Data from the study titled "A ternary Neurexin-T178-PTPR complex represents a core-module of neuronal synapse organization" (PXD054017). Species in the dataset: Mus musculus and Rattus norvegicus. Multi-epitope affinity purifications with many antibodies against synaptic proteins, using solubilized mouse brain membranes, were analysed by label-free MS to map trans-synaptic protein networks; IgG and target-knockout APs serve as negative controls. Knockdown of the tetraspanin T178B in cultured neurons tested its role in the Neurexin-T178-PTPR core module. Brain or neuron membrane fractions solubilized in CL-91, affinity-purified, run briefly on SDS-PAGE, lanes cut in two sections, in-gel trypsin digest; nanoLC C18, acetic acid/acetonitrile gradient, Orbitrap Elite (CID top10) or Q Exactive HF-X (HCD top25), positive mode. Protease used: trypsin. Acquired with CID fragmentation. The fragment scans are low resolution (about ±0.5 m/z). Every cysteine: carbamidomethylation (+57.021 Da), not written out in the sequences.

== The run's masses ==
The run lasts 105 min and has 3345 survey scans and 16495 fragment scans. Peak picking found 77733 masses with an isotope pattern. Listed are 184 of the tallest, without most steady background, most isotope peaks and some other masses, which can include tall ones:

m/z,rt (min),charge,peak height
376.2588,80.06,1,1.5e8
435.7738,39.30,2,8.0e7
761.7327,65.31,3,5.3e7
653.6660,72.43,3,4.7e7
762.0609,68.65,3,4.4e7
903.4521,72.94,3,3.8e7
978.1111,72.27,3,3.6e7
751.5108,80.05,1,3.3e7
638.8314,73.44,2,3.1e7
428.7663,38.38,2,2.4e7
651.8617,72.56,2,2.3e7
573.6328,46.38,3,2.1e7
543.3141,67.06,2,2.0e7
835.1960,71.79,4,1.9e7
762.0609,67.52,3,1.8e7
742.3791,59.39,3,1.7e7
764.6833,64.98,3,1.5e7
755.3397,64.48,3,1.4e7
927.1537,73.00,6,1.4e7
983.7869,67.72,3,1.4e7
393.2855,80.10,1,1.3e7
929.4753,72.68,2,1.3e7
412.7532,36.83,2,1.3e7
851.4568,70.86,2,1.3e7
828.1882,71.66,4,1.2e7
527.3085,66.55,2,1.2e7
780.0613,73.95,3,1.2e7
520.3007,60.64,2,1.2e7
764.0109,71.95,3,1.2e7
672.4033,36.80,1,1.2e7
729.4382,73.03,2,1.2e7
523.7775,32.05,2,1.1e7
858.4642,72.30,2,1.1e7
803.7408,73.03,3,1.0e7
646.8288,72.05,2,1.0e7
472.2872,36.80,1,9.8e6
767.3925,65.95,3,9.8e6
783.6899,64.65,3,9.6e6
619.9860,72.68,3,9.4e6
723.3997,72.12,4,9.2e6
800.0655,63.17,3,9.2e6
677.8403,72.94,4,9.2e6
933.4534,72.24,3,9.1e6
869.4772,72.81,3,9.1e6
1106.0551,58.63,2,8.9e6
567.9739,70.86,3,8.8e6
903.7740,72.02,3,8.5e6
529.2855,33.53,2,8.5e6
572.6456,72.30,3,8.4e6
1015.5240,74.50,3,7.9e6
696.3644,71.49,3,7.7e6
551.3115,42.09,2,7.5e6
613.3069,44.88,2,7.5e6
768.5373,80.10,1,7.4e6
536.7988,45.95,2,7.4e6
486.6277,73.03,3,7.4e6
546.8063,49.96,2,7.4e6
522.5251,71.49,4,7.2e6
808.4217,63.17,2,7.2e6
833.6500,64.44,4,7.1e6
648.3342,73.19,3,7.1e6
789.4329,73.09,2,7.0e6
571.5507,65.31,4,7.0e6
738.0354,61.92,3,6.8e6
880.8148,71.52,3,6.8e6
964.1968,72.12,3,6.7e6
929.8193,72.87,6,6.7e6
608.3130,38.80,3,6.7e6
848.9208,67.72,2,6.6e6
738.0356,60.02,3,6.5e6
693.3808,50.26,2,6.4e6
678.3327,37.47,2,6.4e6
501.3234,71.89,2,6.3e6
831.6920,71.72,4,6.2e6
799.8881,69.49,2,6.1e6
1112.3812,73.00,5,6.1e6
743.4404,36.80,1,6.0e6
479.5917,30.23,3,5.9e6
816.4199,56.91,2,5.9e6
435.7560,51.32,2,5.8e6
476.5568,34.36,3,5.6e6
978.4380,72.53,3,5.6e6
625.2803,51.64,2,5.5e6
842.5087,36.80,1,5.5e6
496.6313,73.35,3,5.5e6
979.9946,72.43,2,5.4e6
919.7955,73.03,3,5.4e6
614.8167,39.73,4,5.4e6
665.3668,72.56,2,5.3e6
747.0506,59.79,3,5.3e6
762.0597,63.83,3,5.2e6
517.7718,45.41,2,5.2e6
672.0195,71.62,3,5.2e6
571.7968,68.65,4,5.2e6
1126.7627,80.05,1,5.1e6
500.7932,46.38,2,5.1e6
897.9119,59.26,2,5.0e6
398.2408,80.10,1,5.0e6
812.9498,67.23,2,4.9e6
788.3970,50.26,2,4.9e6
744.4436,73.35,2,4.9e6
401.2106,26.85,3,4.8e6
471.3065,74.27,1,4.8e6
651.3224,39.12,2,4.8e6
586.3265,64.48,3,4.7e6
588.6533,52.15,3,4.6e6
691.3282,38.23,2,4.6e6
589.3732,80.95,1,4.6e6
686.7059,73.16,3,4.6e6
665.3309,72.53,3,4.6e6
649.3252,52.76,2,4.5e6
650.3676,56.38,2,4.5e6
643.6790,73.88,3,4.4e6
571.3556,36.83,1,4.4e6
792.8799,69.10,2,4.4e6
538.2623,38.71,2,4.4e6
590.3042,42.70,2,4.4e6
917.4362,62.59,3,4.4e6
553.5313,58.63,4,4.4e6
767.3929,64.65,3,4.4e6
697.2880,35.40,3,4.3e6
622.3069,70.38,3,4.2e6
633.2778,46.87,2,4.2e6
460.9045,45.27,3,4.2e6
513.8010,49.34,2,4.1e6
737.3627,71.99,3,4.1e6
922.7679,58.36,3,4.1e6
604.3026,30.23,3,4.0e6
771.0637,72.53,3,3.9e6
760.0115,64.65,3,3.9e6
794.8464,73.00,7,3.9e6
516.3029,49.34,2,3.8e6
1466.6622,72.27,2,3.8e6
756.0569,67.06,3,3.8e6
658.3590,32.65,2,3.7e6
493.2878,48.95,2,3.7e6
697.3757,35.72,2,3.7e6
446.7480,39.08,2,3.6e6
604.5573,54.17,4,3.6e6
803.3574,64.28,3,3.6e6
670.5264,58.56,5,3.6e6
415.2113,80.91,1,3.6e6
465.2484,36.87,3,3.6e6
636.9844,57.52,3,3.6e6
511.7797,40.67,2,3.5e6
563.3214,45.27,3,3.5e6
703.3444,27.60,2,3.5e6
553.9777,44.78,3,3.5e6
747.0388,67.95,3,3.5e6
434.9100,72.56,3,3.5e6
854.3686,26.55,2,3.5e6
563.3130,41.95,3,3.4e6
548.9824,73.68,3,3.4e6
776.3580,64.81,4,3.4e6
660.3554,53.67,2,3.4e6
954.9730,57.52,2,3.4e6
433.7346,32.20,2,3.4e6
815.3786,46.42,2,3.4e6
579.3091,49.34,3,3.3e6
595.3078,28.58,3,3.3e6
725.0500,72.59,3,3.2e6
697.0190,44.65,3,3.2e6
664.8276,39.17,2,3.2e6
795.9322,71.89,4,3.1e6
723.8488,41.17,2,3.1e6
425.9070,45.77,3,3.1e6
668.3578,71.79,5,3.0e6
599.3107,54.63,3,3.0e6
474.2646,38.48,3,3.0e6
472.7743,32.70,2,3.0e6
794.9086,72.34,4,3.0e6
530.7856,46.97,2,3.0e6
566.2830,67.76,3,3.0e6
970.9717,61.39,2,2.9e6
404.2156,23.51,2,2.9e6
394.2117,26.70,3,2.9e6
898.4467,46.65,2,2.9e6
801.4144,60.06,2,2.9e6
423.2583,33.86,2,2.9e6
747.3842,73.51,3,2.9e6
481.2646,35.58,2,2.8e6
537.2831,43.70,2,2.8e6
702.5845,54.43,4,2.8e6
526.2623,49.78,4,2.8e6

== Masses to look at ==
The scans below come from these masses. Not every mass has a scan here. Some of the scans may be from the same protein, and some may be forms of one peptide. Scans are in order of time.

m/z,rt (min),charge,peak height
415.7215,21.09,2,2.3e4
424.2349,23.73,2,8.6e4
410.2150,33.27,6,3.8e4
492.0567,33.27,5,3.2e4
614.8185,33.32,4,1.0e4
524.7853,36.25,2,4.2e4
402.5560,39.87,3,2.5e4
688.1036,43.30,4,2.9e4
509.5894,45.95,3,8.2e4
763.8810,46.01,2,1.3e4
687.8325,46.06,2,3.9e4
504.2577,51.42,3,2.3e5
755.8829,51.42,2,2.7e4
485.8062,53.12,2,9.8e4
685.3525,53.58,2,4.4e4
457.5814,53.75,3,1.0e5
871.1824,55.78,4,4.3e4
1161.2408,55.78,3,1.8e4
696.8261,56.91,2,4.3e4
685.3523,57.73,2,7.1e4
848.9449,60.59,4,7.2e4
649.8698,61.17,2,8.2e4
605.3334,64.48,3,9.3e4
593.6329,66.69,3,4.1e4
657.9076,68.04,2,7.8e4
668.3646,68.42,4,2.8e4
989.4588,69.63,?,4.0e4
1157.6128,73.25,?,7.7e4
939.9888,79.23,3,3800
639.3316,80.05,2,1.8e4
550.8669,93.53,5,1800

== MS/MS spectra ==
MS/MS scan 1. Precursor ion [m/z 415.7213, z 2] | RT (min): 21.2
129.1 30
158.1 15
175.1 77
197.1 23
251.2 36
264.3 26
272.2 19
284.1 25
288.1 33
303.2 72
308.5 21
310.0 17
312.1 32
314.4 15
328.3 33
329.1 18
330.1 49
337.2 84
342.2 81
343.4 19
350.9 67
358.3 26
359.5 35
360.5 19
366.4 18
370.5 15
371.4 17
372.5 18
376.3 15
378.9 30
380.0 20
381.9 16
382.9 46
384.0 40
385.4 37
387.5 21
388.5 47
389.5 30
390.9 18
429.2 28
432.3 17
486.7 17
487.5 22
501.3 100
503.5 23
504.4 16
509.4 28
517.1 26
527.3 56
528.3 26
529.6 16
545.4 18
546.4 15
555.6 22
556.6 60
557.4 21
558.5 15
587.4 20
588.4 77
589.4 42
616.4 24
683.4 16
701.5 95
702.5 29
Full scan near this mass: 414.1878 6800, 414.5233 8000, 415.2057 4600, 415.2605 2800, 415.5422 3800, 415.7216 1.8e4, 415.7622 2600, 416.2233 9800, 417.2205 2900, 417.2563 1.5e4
Rank 1: (+27.99)-EGDVVKR 0.75; alternatively another sequence or form 0.25
From: ATP synthase F(1) complex subunit alpha, mitochondrial (Atp5f1a, Q03265), if the peptide is right
Matched peaks: 158.1 = b1 | 175.1 = y1 | 197.1 = b2-H2O | 251.2 = y4 2+ | 303.2 = y2 | 312.1 = b3-H2O | 330.1 = b3 | 337.2 = y6 2+ | 429.2 = b4 | 501.3 = y4 | 616.4 = y5

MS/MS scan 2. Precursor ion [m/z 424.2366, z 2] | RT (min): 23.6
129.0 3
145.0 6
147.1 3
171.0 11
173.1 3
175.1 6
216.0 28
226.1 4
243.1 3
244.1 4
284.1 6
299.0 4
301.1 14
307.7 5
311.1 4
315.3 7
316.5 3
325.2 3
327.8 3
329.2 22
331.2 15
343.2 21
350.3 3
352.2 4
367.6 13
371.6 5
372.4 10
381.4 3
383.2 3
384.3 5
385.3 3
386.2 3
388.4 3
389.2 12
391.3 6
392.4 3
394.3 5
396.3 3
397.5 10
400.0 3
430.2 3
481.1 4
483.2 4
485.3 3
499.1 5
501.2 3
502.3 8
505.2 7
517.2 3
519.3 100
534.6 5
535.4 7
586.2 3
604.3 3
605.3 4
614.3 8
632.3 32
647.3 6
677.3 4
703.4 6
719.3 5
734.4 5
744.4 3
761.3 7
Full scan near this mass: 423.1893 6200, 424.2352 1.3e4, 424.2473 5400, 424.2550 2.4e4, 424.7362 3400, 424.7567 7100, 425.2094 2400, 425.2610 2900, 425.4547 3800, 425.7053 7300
Rank 1: RSSSTIS(-18.01)K 0.85; alternatively another sequence or form 0.15
From: Potassium voltage-gated channel subfamily A member 1 (Kcna1, P16388)
Matched peaks: 147.1 = y1 | 216.0 = y2 | 226.1 = b2-H2O | 244.1 = b2 | 329.2 = y3 | 331.2 = b3 | 430.2 = y4 | 501.2 = b5-H2O | 502.3 = b5-NH3 | 517.2 = y5 | 519.3 = b5 | 614.3 = b6-H2O | 632.3 = b6

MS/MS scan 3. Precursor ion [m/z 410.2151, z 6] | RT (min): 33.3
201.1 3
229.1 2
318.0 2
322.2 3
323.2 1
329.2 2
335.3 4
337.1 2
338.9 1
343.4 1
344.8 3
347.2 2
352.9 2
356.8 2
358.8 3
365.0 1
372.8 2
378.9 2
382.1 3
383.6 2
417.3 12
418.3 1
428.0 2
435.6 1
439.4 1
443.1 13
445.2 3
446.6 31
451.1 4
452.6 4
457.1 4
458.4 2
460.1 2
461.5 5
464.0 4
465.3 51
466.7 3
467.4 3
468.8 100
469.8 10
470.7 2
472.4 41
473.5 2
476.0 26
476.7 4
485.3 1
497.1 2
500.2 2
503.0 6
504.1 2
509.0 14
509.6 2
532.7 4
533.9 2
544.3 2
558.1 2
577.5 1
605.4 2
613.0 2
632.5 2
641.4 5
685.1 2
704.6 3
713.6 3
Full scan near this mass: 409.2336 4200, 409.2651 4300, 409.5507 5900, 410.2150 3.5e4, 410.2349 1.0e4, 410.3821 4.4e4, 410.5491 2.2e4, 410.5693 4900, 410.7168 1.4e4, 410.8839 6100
Rank 1: VETLRPHVVGSGGTDKDKEEFR 0.99
From: Serine/threonine-protein kinase MARK2 (Mark2, Q05512)
Matched peaks: 201.1 = a2 | 322.2 = y2 | 417.3 = b7 2+ | 443.1 = b4 | 451.1 = y3 | 476.0 = y13 3+ or y7 2+ | 509.0 = y14 3+ | 641.4 = y11 2+

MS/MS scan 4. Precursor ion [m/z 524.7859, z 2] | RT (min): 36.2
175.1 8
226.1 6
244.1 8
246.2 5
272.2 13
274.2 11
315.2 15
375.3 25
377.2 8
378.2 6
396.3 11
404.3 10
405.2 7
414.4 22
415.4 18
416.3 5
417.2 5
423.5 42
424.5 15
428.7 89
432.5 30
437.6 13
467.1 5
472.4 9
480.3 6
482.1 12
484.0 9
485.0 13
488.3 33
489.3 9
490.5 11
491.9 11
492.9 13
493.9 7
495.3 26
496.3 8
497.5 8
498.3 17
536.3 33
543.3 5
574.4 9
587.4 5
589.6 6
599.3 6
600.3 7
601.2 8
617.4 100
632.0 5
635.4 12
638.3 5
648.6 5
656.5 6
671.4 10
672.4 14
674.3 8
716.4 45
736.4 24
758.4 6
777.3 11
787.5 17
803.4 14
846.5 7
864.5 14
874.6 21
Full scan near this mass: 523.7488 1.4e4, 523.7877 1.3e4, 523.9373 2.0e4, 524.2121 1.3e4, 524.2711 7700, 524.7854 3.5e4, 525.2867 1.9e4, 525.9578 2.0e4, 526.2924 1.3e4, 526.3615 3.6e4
Rank 1: SSSAVELTVR 0.99
From: Protocadherin Fat 2 (Fat2, Q5F226)
Matched peaks: 175.1 = b2 or y1 | 244.1 = b3-H2O | 274.2 = y2 | 315.2 = b4-H2O | 375.3 = y3 | 432.5 = b5 | 488.3 = y4 | 489.3 = y4 M+1 | 543.3 = b6-H2O | 599.3 = y5-H2O | 617.4 = y5 | 656.5 = b7-H2O | 674.3 = b7 | 716.4 = y6 | 787.5 = y7 | 846.5 = a9 | 874.6 = y8 or b9

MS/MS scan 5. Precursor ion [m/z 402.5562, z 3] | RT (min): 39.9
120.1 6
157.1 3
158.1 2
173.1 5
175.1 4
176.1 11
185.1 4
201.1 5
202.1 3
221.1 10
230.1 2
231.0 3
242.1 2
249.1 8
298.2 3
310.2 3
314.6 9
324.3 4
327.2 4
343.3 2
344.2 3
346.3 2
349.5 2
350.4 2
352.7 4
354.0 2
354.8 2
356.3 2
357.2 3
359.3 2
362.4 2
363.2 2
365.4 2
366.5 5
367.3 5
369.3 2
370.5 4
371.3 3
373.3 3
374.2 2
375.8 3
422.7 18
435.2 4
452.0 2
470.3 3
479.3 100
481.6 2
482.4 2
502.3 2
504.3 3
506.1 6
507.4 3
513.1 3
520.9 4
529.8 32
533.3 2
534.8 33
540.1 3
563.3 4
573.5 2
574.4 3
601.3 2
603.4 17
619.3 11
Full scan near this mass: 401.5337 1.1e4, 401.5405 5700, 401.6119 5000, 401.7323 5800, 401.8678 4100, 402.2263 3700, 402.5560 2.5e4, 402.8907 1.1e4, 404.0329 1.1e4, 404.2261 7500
Rank 1: FTISEDRPLK 0.99
From: Protocadherin Fat 2 (Fat2, Q5F226)
Matched peaks: 221.1 = a2 | 249.1 = b2 | 314.6 = y5 2+ | 357.2 = y3 | 422.7 = y7 2+ | 479.3 = y8 2+ | 529.8 = y9 2+

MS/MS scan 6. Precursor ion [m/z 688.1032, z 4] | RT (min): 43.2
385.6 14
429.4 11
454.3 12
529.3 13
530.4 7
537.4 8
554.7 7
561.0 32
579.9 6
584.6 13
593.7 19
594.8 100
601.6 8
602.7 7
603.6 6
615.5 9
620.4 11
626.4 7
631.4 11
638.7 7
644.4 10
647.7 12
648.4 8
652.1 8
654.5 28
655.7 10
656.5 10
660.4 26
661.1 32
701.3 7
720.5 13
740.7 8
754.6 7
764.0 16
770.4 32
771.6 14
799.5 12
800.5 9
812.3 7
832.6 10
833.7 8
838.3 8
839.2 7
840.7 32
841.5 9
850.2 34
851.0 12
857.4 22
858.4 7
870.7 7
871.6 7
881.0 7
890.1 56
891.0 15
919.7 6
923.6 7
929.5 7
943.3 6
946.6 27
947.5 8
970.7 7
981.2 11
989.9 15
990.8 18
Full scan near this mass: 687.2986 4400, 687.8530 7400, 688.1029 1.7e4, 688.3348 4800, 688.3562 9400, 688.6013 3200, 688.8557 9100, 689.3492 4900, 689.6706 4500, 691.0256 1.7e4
Rank 1: HPGAHQGNLASSLHSNAVISPGSPSLGR picked at isotope +1 0.65; alternatively HPGAHQGN(+0.98)LASSLHSNAVISPGSPSLGR 0.05; alternatively another sequence or form 0.30
From: Tensin-1 (Tns1, E9Q0S6), if the peptide is right
Matched peaks for the leading candidate: 429.4 = y9 2+ | 529.3 = y5 | 770.4 = y8 | 771.6 = y8 M+1 | 799.5 = b8 | 840.7 = b17 2+ | 857.4 = y9 | 858.4 = y9 M+1 | 890.1 = b18 2+ | 946.6 = b19 2+ | 970.7 = y10 | 981.2 = b20-H2O 2+ | 989.9 = b20 2+

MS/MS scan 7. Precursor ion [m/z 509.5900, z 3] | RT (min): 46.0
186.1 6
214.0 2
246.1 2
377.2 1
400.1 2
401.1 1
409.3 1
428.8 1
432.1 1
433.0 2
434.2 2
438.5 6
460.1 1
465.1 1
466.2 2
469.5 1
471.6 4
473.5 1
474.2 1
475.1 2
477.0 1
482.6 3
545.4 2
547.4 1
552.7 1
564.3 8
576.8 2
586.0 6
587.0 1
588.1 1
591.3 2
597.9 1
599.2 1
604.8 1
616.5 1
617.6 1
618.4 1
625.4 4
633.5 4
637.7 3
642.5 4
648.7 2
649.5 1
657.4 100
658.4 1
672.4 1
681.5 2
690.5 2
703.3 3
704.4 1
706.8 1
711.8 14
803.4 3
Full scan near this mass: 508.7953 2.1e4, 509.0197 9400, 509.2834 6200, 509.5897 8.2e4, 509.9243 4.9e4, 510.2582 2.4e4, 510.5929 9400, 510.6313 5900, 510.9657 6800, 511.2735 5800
Rank 1: NVWM(+15.99)INHLQEAR 0.99
From: Palmitoyltransferase ZDHHC17 (Zdhhc17, Q80TN5)
Matched peaks: 186.1 = a2 | 214.0 = b2 | 564.3 = y9 2+ | 576.8 = b9 2+ | 657.4 = y10 2+

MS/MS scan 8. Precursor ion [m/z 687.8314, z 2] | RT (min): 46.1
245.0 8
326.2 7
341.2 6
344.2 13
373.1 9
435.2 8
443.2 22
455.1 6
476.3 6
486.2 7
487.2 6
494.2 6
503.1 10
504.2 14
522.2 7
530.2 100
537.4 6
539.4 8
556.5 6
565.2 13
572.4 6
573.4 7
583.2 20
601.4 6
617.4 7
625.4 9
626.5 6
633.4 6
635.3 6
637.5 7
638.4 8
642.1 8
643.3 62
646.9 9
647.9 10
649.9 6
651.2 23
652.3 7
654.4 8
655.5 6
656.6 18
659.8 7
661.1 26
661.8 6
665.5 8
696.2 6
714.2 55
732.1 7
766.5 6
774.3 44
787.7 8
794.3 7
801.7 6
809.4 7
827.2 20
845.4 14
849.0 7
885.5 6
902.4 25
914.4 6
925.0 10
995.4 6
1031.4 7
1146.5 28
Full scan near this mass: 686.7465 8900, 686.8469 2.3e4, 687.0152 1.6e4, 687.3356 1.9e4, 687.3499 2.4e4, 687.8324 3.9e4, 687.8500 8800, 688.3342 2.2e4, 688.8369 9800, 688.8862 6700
Rank 1: EVDEQMLSVQS(-18.01)K 0.70; alternatively EVDEQMLS(-18.01)VQSK 0.15; alternatively another sequence or form 0.15
From: Tubulin beta-4A chain (Tubb4a, Q9D6F9)
Matched peaks for the leading candidate: 344.2 = y3 or b3 | 443.2 = y4 | 455.1 = b4-H2O | 530.2 = y5 | 583.2 = b5-H2O | 625.4 = y6-H2O | 643.3 = y6 | 714.2 = b6-H2O | 732.1 = b6 | 774.3 = y7 | 827.2 = b7-H2O | 845.4 = b7 | 885.5 = y8-NH3 | 902.4 = y8 | 914.4 = b8-H2O | 1146.5 = y10

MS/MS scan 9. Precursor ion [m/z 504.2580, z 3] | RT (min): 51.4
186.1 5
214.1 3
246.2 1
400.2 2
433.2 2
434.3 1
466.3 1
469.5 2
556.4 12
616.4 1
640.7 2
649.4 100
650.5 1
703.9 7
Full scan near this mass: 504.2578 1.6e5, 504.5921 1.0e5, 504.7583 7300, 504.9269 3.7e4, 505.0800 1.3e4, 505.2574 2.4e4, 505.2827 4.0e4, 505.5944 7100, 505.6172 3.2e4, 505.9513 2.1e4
Compared with scan 7, this peptide measures about 16.00 Da lighter. The peaks in common include scan 7's b2. Moved by the same mass, divided by the ion's charge: scan 7's y9 2+ to 556.4, y10 2+ to 649.4.
Rank 1: NVWMINHLQEAR 0.90
From: Palmitoyltransferase ZDHHC17 (Zdhhc17, Q80TN5)
Matched peaks: 186.1 = a2 | 214.1 = b2 | 246.2 = y2 | 400.2 = b3 | 556.4 = y9 2+ | 649.4 = y10 2+

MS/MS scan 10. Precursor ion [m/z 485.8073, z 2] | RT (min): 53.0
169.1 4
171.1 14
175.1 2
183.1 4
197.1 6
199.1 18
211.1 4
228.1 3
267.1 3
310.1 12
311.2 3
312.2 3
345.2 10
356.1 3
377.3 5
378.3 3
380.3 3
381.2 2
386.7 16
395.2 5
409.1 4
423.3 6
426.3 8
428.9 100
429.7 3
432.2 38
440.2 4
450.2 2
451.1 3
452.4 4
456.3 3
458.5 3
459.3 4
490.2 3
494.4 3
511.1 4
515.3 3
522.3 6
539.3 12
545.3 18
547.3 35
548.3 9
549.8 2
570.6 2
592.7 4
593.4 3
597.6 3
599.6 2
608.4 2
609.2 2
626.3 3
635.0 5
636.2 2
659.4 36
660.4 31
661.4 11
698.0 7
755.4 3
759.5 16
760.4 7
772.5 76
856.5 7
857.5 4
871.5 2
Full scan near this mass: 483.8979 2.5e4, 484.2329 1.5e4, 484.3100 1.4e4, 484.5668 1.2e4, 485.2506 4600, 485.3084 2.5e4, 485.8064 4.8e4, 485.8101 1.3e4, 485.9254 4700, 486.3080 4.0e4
Rank 1: VVINISGLR 0.99
From: Potassium voltage-gated channel subfamily A member 1 (Kcna1, P16388) (or a close relative)
Matched peaks: 171.1 = a2 | 175.1 = y1 | 199.1 = b2 | 312.2 = b3 | 345.2 = y3 | 386.7 = y7 2+ | 426.3 = b4 | 432.2 = y4 | 522.3 = b5-NH3 | 539.3 = b5 | 545.3 = y5 | 608.4 = b6-H2O | 626.3 = b6 | 659.4 = y6 | 755.4 = y7-NH3 | 772.5 = y7 | 871.5 = y8

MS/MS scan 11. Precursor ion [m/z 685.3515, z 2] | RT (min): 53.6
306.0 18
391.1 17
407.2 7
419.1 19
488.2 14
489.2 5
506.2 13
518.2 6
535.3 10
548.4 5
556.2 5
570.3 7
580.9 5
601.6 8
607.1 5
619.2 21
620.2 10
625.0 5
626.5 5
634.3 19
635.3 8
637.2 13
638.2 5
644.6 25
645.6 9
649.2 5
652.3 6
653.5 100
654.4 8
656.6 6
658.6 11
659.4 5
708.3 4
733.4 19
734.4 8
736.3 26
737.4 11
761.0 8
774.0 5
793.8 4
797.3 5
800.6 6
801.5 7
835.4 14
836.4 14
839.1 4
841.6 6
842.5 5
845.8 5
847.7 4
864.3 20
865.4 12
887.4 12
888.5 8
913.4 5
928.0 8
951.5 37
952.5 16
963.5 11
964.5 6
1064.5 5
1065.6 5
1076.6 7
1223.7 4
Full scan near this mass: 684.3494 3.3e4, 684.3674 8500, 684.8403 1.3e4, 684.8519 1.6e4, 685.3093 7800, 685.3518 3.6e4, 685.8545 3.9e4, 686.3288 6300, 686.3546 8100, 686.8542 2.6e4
Rank 1: (-17.03)-QGHLSMVVQLM(+15.99)K 0.99
From: Palmitoyltransferase ZDHHC17 (Zdhhc17, Q80TN5)
Matched peaks: 306.0 = b3 | 391.1 = a4 | 407.2 = y3 | 419.1 = b4 | 488.2 = b5-H2O | 506.2 = b5 | 518.2 = y4-NH3 | 535.3 = y4 | 601.6 = y10 2+ | 619.2 = b6-H2O | 634.3 = y5 | 635.3 = y5 M+1 | 637.2 = b6 | 638.2 = b6 M+1 | 708.3 = a7 | 733.4 = y6 | 734.4 = y6 M+1 | 736.3 = b7 | 737.4 = b7 M+1 | 835.4 = b8 | 864.3 = y7 | 865.4 = y7 M+1 | 951.5 = y8 | 952.5 = y8 M+1 | 963.5 = b9 | 964.5 = b9 M+1 | 1064.5 = y9 | 1076.6 = b10 | 1223.7 = b11

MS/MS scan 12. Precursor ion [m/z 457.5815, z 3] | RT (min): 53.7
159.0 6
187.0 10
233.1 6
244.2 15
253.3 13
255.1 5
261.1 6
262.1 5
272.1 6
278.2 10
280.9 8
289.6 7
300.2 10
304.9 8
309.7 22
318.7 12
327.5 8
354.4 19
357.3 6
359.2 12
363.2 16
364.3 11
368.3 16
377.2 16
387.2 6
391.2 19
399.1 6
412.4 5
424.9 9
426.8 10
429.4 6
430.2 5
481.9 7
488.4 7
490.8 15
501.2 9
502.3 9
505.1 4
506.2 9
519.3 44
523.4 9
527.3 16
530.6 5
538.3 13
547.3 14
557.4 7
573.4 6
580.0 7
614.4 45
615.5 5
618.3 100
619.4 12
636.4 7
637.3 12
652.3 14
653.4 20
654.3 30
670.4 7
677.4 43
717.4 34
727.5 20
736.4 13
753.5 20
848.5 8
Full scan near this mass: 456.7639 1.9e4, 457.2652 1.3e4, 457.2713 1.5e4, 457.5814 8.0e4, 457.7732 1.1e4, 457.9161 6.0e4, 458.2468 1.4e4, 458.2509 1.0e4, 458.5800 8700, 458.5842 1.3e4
Rank 1: QGHLSMVVQLMK 0.99
From: Palmitoyltransferase ZDHHC17 (Zdhhc17, Q80TN5)
Matched peaks: 261.1 = y2-NH3 | 278.2 = y2 | 309.7 = y5 2+ | 318.7 = b6-H2O 2+ | 359.2 = y6 2+ | 368.3 = b7-H2O 2+ | 377.2 = b7 2+ | 391.2 = y3 | 424.9 = y7 2+ | 426.8 = b8 2+ | 490.8 = b9 2+ | 506.2 = b5-NH3 | 519.3 = y4 | 523.4 = b5 | 538.3 = b10-H2O 2+ | 547.3 = b10 2+ | 618.3 = y5 | 619.4 = y5 M+1 | 654.3 = b6 | 717.4 = y6 | 753.5 = b7 | 848.5 = y7

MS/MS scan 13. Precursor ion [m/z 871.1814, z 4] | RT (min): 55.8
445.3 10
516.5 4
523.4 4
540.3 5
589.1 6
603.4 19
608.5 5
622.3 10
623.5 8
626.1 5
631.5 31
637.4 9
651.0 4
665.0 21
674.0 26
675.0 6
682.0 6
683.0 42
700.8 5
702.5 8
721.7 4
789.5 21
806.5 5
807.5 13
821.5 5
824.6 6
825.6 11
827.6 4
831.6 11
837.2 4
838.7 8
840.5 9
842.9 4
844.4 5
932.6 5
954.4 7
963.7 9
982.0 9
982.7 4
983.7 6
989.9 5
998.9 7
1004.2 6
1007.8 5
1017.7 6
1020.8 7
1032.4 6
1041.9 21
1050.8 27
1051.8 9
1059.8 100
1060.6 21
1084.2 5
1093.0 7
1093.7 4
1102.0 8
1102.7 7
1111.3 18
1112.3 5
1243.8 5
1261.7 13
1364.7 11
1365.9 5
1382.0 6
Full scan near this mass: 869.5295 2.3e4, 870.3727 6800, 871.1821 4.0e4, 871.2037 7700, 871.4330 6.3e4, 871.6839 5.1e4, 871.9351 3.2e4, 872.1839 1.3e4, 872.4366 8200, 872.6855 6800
Rank 1: DVHTALSTPGSGQLPGTNDLASTPGSGSSSVSAGLQK 0.90
From: Disabled homolog 2-interacting protein (Dab2ip, Q3UHC7)
Matched peaks: 445.3 = y4 | 603.4 = y6 | 631.5 = y14 2+ | 637.4 = b6 | 682.0 = y15 2+ | 683.0 = b14 2+ | 702.5 = y7 | 789.5 = y8 | 807.5 = b8-H2O | 825.6 = b8 | 963.7 = y10 | 1050.8 = y23-H2O 2+ | 1059.8 = y23 2+ | 1111.3 = b23 2+ | 1261.7 = y14 | 1364.7 = b14 | 1365.9 = b14 M+1

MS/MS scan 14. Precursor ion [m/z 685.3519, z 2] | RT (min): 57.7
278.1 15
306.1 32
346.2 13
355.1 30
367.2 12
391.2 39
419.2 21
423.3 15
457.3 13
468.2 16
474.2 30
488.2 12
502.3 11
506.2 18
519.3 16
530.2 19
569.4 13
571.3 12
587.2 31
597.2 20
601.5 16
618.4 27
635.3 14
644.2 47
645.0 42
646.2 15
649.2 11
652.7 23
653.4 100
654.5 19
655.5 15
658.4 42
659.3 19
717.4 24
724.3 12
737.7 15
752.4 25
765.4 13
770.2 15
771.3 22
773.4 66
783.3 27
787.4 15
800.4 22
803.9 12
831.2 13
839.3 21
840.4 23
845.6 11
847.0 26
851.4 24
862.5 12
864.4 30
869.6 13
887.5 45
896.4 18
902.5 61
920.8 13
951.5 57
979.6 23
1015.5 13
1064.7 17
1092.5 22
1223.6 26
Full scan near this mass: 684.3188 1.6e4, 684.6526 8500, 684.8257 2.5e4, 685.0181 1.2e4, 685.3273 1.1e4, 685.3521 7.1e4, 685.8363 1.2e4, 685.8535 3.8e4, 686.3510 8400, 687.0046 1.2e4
The same precursor as scan 11, but 4 min later. A modification may sit on another residue here, which would move the fragments between the two sites. Shared peaks include that scan's b3, b4, b5, b11, y7, y8 and y9.
Rank 1: (-17.03)-QGHLSM(+15.99)VVQLMK 0.99
From: Palmitoyltransferase ZDHHC17 (Zdhhc17, Q80TN5)
Matched peaks: 278.1 = y2 or a3 | 306.1 = b3 | 391.2 = y3 | 419.2 = b4 | 488.2 = b5-H2O | 502.3 = y4-NH3 | 506.2 = b5 | 519.3 = y4 | 601.5 = y10 2+ or y5-NH3 | 618.4 = y5 | 635.3 = b6-H2O | 653.4 = b6 | 654.5 = b6 M+1 | 717.4 = y6 | 752.4 = b7 | 851.4 = b8 | 864.4 = y7 | 951.5 = y8 | 979.6 = b9 | 1064.7 = y9 | 1092.5 = b10 | 1223.6 = b11

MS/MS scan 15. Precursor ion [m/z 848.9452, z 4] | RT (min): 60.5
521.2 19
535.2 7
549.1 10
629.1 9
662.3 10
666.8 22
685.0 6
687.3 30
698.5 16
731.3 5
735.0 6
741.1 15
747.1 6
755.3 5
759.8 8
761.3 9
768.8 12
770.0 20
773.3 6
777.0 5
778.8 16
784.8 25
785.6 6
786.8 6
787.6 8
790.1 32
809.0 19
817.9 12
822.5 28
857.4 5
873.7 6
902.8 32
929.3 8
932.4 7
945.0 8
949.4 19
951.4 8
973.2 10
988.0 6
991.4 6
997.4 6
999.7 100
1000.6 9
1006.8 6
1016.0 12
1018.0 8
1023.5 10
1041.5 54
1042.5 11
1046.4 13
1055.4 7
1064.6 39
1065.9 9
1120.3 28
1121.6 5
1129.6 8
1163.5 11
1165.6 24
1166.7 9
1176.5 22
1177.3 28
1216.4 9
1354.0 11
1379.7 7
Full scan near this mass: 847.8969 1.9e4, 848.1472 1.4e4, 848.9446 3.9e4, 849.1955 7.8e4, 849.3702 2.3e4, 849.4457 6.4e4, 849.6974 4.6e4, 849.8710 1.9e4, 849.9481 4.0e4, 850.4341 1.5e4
Rank 1: RLN(+0.98)NLSPASHLASSSPPPGLPSGLPSGLPSGSPSR 0.40; alternatively RLNN(+0.98)LSPASHLASSSPPPGLPSGLPSGLPSGSPSR 0.40; alternatively another sequence or form 0.20
From: SRC kinase signaling inhibitor 1 (Srcin1, Q9QWI6), if the peptide is right
Matched peaks for the leading candidate: 521.2 = y11 2+ | 666.8 = b20 3+ | 687.3 = y7 | 698.5 = y15 2+ | 768.8 = b15 2+ | 857.4 = y9 | 902.8 = b28 3+ | 999.7 = b20 2+ | 1016.0 = y22 2+ | 1023.5 = y11-H2O | 1041.5 = y11 | 1042.5 = y11 M+1 | 1120.3 = b23 2+ | 1216.4 = b25-H2O 2+ | 1354.0 = b28 2+

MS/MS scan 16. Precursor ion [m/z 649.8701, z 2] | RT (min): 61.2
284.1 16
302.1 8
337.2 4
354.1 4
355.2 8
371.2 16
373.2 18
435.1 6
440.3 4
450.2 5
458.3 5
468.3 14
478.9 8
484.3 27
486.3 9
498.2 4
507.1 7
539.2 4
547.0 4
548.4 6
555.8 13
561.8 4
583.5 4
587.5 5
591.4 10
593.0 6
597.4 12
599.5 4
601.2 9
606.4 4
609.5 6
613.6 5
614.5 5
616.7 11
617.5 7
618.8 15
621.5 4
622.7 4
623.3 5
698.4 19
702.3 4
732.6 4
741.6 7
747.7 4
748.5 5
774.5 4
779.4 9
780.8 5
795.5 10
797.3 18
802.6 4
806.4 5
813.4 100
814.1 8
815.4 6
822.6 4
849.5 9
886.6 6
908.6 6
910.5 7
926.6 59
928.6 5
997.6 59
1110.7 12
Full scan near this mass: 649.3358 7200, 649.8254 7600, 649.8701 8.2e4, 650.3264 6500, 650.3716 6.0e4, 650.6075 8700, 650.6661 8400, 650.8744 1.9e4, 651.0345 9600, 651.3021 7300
Rank 1: no peptide assigned

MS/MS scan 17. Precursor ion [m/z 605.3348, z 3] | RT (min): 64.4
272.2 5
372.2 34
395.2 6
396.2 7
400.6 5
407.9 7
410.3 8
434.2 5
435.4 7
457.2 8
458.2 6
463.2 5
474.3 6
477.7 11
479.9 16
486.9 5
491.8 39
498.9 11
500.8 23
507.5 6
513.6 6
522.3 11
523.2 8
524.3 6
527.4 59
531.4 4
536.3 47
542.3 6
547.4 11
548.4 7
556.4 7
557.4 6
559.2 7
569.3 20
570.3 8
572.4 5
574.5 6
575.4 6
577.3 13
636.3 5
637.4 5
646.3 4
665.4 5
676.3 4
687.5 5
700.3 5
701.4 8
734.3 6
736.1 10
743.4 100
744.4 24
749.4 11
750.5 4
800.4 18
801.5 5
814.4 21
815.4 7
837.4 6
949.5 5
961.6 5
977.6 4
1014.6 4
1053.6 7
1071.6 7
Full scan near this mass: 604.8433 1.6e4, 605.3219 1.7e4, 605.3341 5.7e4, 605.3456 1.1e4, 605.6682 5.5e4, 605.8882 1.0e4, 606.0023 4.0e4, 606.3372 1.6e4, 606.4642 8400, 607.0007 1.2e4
Rank 1: unassigned

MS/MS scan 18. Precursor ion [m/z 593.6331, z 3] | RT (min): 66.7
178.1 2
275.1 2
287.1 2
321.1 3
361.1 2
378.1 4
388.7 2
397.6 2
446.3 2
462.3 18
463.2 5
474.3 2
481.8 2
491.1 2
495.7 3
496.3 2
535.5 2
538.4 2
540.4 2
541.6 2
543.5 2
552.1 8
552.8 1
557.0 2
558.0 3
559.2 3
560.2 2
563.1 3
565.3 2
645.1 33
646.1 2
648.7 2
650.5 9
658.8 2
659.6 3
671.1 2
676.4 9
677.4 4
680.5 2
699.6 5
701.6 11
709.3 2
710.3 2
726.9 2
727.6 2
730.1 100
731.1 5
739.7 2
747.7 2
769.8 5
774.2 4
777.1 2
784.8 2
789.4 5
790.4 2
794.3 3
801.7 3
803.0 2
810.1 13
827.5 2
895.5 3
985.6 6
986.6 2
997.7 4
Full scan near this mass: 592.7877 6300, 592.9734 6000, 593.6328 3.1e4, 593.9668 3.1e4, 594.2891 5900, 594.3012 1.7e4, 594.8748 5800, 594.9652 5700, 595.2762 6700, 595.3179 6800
Rank 1: CCGLFRPVIVDWTR 0.99
From: Palmitoyltransferase ZDHHC17 (Zdhhc17, Q80TN5)
Matched peaks: 321.1 = b2 | 378.1 = b3 | 446.3 = b7 2+ | 462.3 = y3 | 495.7 = b8 2+ | 559.2 = y4-H2O | 645.1 = y10 2+ | 650.5 = b11-H2O 2+ | 659.6 = b11 2+ | 676.4 = y5 | 677.4 = y5 M+1 | 701.6 = y11 2+ | 730.1 = y12 2+ | 789.4 = y6 | 790.4 = y6 M+1 | 794.3 = b6 | 803.0 = b13 2+ | 810.1 = y13 2+ | 985.6 = y8 | 986.6 = y8 M+1

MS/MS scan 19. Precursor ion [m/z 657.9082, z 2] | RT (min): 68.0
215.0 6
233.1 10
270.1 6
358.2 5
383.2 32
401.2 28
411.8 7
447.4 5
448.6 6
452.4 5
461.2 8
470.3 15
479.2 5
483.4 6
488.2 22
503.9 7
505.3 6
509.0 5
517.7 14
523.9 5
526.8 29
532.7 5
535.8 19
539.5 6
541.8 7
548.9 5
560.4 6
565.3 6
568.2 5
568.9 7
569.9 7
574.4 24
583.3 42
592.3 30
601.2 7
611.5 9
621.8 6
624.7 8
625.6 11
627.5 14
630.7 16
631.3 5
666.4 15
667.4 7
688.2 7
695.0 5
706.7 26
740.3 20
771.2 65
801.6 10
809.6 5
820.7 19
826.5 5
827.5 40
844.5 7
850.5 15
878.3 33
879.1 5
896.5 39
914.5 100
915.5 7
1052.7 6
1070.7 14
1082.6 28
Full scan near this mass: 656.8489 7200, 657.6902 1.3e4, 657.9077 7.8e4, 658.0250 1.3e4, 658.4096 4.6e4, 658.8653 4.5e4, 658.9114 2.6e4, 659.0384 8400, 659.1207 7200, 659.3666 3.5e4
Rank 1: LRSLVLKGGQSR picked at isotope +1 0.80; alternatively another sequence or form 0.20
From: p53-induced death domain-containing protein 1 (Pidd1, M0R797, Rattus norvegicus), if the peptide is right
Matched peaks: 270.1 = b2 | 447.4 = y4 | 452.4 = b4-H2O | 470.3 = b4 | 526.8 = b10 2+ | 826.5 = y8-H2O | 827.5 = y8-NH3 | 844.5 = y8 | 850.5 = b8-NH3 | 1052.7 = b10

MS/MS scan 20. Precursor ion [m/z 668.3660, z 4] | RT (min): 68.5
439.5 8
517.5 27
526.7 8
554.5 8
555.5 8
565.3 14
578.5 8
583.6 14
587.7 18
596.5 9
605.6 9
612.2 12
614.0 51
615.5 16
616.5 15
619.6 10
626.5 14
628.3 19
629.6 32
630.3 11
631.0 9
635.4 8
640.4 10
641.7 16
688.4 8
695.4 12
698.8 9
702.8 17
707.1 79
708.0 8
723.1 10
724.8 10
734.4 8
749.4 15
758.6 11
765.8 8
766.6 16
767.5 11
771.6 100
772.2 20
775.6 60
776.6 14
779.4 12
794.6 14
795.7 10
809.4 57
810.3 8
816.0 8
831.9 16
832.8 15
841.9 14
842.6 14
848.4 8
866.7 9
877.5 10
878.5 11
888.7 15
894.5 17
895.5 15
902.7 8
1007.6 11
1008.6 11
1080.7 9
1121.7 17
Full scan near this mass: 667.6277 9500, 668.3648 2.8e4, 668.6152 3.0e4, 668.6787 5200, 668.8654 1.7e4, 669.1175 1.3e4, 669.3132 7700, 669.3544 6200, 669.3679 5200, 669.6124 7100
Rank 1: (-17.03)-QPDKENVTLLHWAAINNRIDLVK 0.99
From: Palmitoyltransferase ZDHHC17 (Zdhhc17, Q80TN5)
Matched peaks: 555.5 = y14 3+ | 578.5 = y10 2+ | 587.7 = y5 | 614.0 = y11 2+ | 629.6 = b11 2+ | 695.4 = b6 | 707.1 = y12 2+ | 723.1 = b12 2+ | 758.6 = b13 2+ | 771.6 = b20 3+ | 775.6 = y13 2+ | 809.4 = b21 3+ | 877.5 = b8-H2O | 888.7 = y15 2+ | 1121.7 = b10

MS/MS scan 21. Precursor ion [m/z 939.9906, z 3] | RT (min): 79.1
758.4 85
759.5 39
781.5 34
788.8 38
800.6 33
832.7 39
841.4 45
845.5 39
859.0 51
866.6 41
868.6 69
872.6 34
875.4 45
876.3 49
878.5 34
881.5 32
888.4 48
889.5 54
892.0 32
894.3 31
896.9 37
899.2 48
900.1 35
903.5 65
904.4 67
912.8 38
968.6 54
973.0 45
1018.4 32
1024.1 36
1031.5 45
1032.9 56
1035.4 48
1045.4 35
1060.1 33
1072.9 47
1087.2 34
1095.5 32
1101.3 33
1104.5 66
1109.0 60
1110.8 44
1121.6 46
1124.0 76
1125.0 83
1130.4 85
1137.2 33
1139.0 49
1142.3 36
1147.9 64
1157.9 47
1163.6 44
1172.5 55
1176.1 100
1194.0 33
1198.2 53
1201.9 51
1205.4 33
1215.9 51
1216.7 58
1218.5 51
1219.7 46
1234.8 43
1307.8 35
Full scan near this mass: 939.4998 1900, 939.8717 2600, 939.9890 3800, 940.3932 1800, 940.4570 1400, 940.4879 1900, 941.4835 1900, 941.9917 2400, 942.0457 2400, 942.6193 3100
Rank 1: unknown

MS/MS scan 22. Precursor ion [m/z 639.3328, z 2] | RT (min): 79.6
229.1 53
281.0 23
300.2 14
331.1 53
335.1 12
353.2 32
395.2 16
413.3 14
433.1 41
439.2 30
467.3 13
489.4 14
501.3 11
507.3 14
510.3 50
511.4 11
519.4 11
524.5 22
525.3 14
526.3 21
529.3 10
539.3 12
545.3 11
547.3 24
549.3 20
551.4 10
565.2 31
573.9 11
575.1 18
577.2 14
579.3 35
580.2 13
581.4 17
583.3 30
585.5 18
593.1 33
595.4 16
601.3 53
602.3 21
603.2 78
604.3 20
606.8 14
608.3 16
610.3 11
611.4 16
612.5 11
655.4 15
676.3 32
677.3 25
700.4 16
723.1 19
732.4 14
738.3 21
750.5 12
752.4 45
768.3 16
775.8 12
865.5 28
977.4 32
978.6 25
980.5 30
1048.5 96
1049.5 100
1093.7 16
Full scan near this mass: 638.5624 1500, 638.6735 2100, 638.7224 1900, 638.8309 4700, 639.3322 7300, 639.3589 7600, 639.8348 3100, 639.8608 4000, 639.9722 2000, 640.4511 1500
Rank 1: LALD(-18.01)MEIATYR 0.60; alternatively LALDME(-18.01)IATYR 0.10; alternatively another sequence or form 0.30
From: Keratin, type II cytoskeletal 1 (Krt1, Q6IMF3, Rattus norvegicus) (or a close relative), a common contaminant, if the peptide is right
Matched peaks for the leading candidate: 395.2 = b4 | 439.2 = y3 | 510.3 = y4 | 511.4 = y4 M+1 | 526.3 = b5 | 547.3 = y9 2+ | 655.4 = b6 | 750.5 = b7-H2O | 752.4 = y6 | 768.3 = b7 | 980.5 = y8 | 1093.7 = y9

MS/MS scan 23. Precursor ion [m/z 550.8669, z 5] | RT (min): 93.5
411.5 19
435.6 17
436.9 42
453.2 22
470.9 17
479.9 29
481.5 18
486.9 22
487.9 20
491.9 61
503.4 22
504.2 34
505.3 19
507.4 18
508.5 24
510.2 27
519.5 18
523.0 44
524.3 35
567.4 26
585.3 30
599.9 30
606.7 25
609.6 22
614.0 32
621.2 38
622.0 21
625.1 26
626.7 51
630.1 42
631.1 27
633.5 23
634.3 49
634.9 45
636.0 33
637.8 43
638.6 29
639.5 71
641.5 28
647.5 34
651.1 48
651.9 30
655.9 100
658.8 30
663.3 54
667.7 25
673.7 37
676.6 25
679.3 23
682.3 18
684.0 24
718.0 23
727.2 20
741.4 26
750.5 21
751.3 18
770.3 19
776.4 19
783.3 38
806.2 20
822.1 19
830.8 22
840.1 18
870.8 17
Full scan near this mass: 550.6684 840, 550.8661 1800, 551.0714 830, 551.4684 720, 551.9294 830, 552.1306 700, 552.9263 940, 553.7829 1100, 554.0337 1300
Rank 1: unassigned

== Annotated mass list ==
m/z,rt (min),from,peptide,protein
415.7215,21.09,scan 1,(+27.99)-EGDVVKR (uncertain),"Atp5f1a, if the peptide is right"
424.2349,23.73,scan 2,RSSSTIS(-18.01)K,Kcna1
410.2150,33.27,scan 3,VETLRPHVVGSGGTDKDKEEFR,Mark2
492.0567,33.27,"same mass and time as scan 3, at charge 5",VETLRPHVVGSGGTDKDKEEFR,Mark2
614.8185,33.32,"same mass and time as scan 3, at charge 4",VETLRPHVVGSGGTDKDKEEFR,Mark2
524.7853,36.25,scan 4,SSSAVELTVR,Fat2
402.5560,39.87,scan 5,FTISEDRPLK,Fat2
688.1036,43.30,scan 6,HPGAHQGNLASSLHSNAVISPGSPSLGR picked at isotope +1 (uncertain),"Tns1, if the peptide is right"
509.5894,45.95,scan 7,NVWM(+15.99)INHLQEAR,Zdhhc17
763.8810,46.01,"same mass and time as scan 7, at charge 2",NVWM(+15.99)INHLQEAR,Zdhhc17
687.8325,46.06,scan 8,EVDEQMLSVQS(-18.01)K (site uncertain),Tubb4a
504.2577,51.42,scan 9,NVWMINHLQEAR,Zdhhc17
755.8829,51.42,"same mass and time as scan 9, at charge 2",NVWMINHLQEAR,Zdhhc17
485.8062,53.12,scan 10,VVINISGLR,Kcna1 (or a close relative)
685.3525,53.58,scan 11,(-17.03)-QGHLSMVVQLM(+15.99)K,Zdhhc17
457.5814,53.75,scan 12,QGHLSMVVQLMK,Zdhhc17
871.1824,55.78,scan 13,DVHTALSTPGSGQLPGTNDLASTPGSGSSSVSAGLQK,Dab2ip
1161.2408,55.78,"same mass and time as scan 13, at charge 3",DVHTALSTPGSGQLPGTNDLASTPGSGSSSVSAGLQK,Dab2ip
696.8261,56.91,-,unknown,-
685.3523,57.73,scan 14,(-17.03)-QGHLSM(+15.99)VVQLMK,Zdhhc17
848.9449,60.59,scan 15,RLN(+0.98)NLSPASHLASSSPPPGLPSGLPSGLPSGSPSR (only a guess),"Srcin1, if the peptide is right"
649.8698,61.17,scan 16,unknown,-
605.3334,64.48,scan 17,unknown,-
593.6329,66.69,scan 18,CCGLFRPVIVDWTR,Zdhhc17
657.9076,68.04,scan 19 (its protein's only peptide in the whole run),LRSLVLKGGQSR picked at isotope +1 (uncertain),"Pidd1, if the peptide is right (rests on one peptide)"
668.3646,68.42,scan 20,(-17.03)-QPDKENVTLLHWAAINNRIDLVK,Zdhhc17
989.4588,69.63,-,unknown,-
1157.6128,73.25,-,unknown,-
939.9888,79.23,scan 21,unknown,-
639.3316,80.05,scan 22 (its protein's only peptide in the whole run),LALD(-18.01)MEIATYR (uncertain),"Krt1 of Rattus norvegicus (or a close relative), a contaminant, if the peptide is right (rests on one peptide)"
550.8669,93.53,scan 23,unknown,-

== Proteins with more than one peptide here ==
- Scans 2 and 10: 2 peptides of Potassium voltage-gated channel subfamily A member 1 (Kcna1, P16388). These scans cover residues 39-47 and 444-451 of its 495 residues. 1 of the peptides could also come from a close relative.
- Scans 4 and 5: 2 peptides of Protocadherin Fat 2 (Fat2, Q5F226). These scans cover residues 155-164 and 3181-3190 of its 4351 residues.
- Scans 7, 9, 11, 12, 14, 18 and 20: 4 peptides of Palmitoyltransferase ZDHHC17 (Zdhhc17, Q80TN5). These scans cover residues 85-107, 134-145, 270-281 and 602-615 of its 632 residues.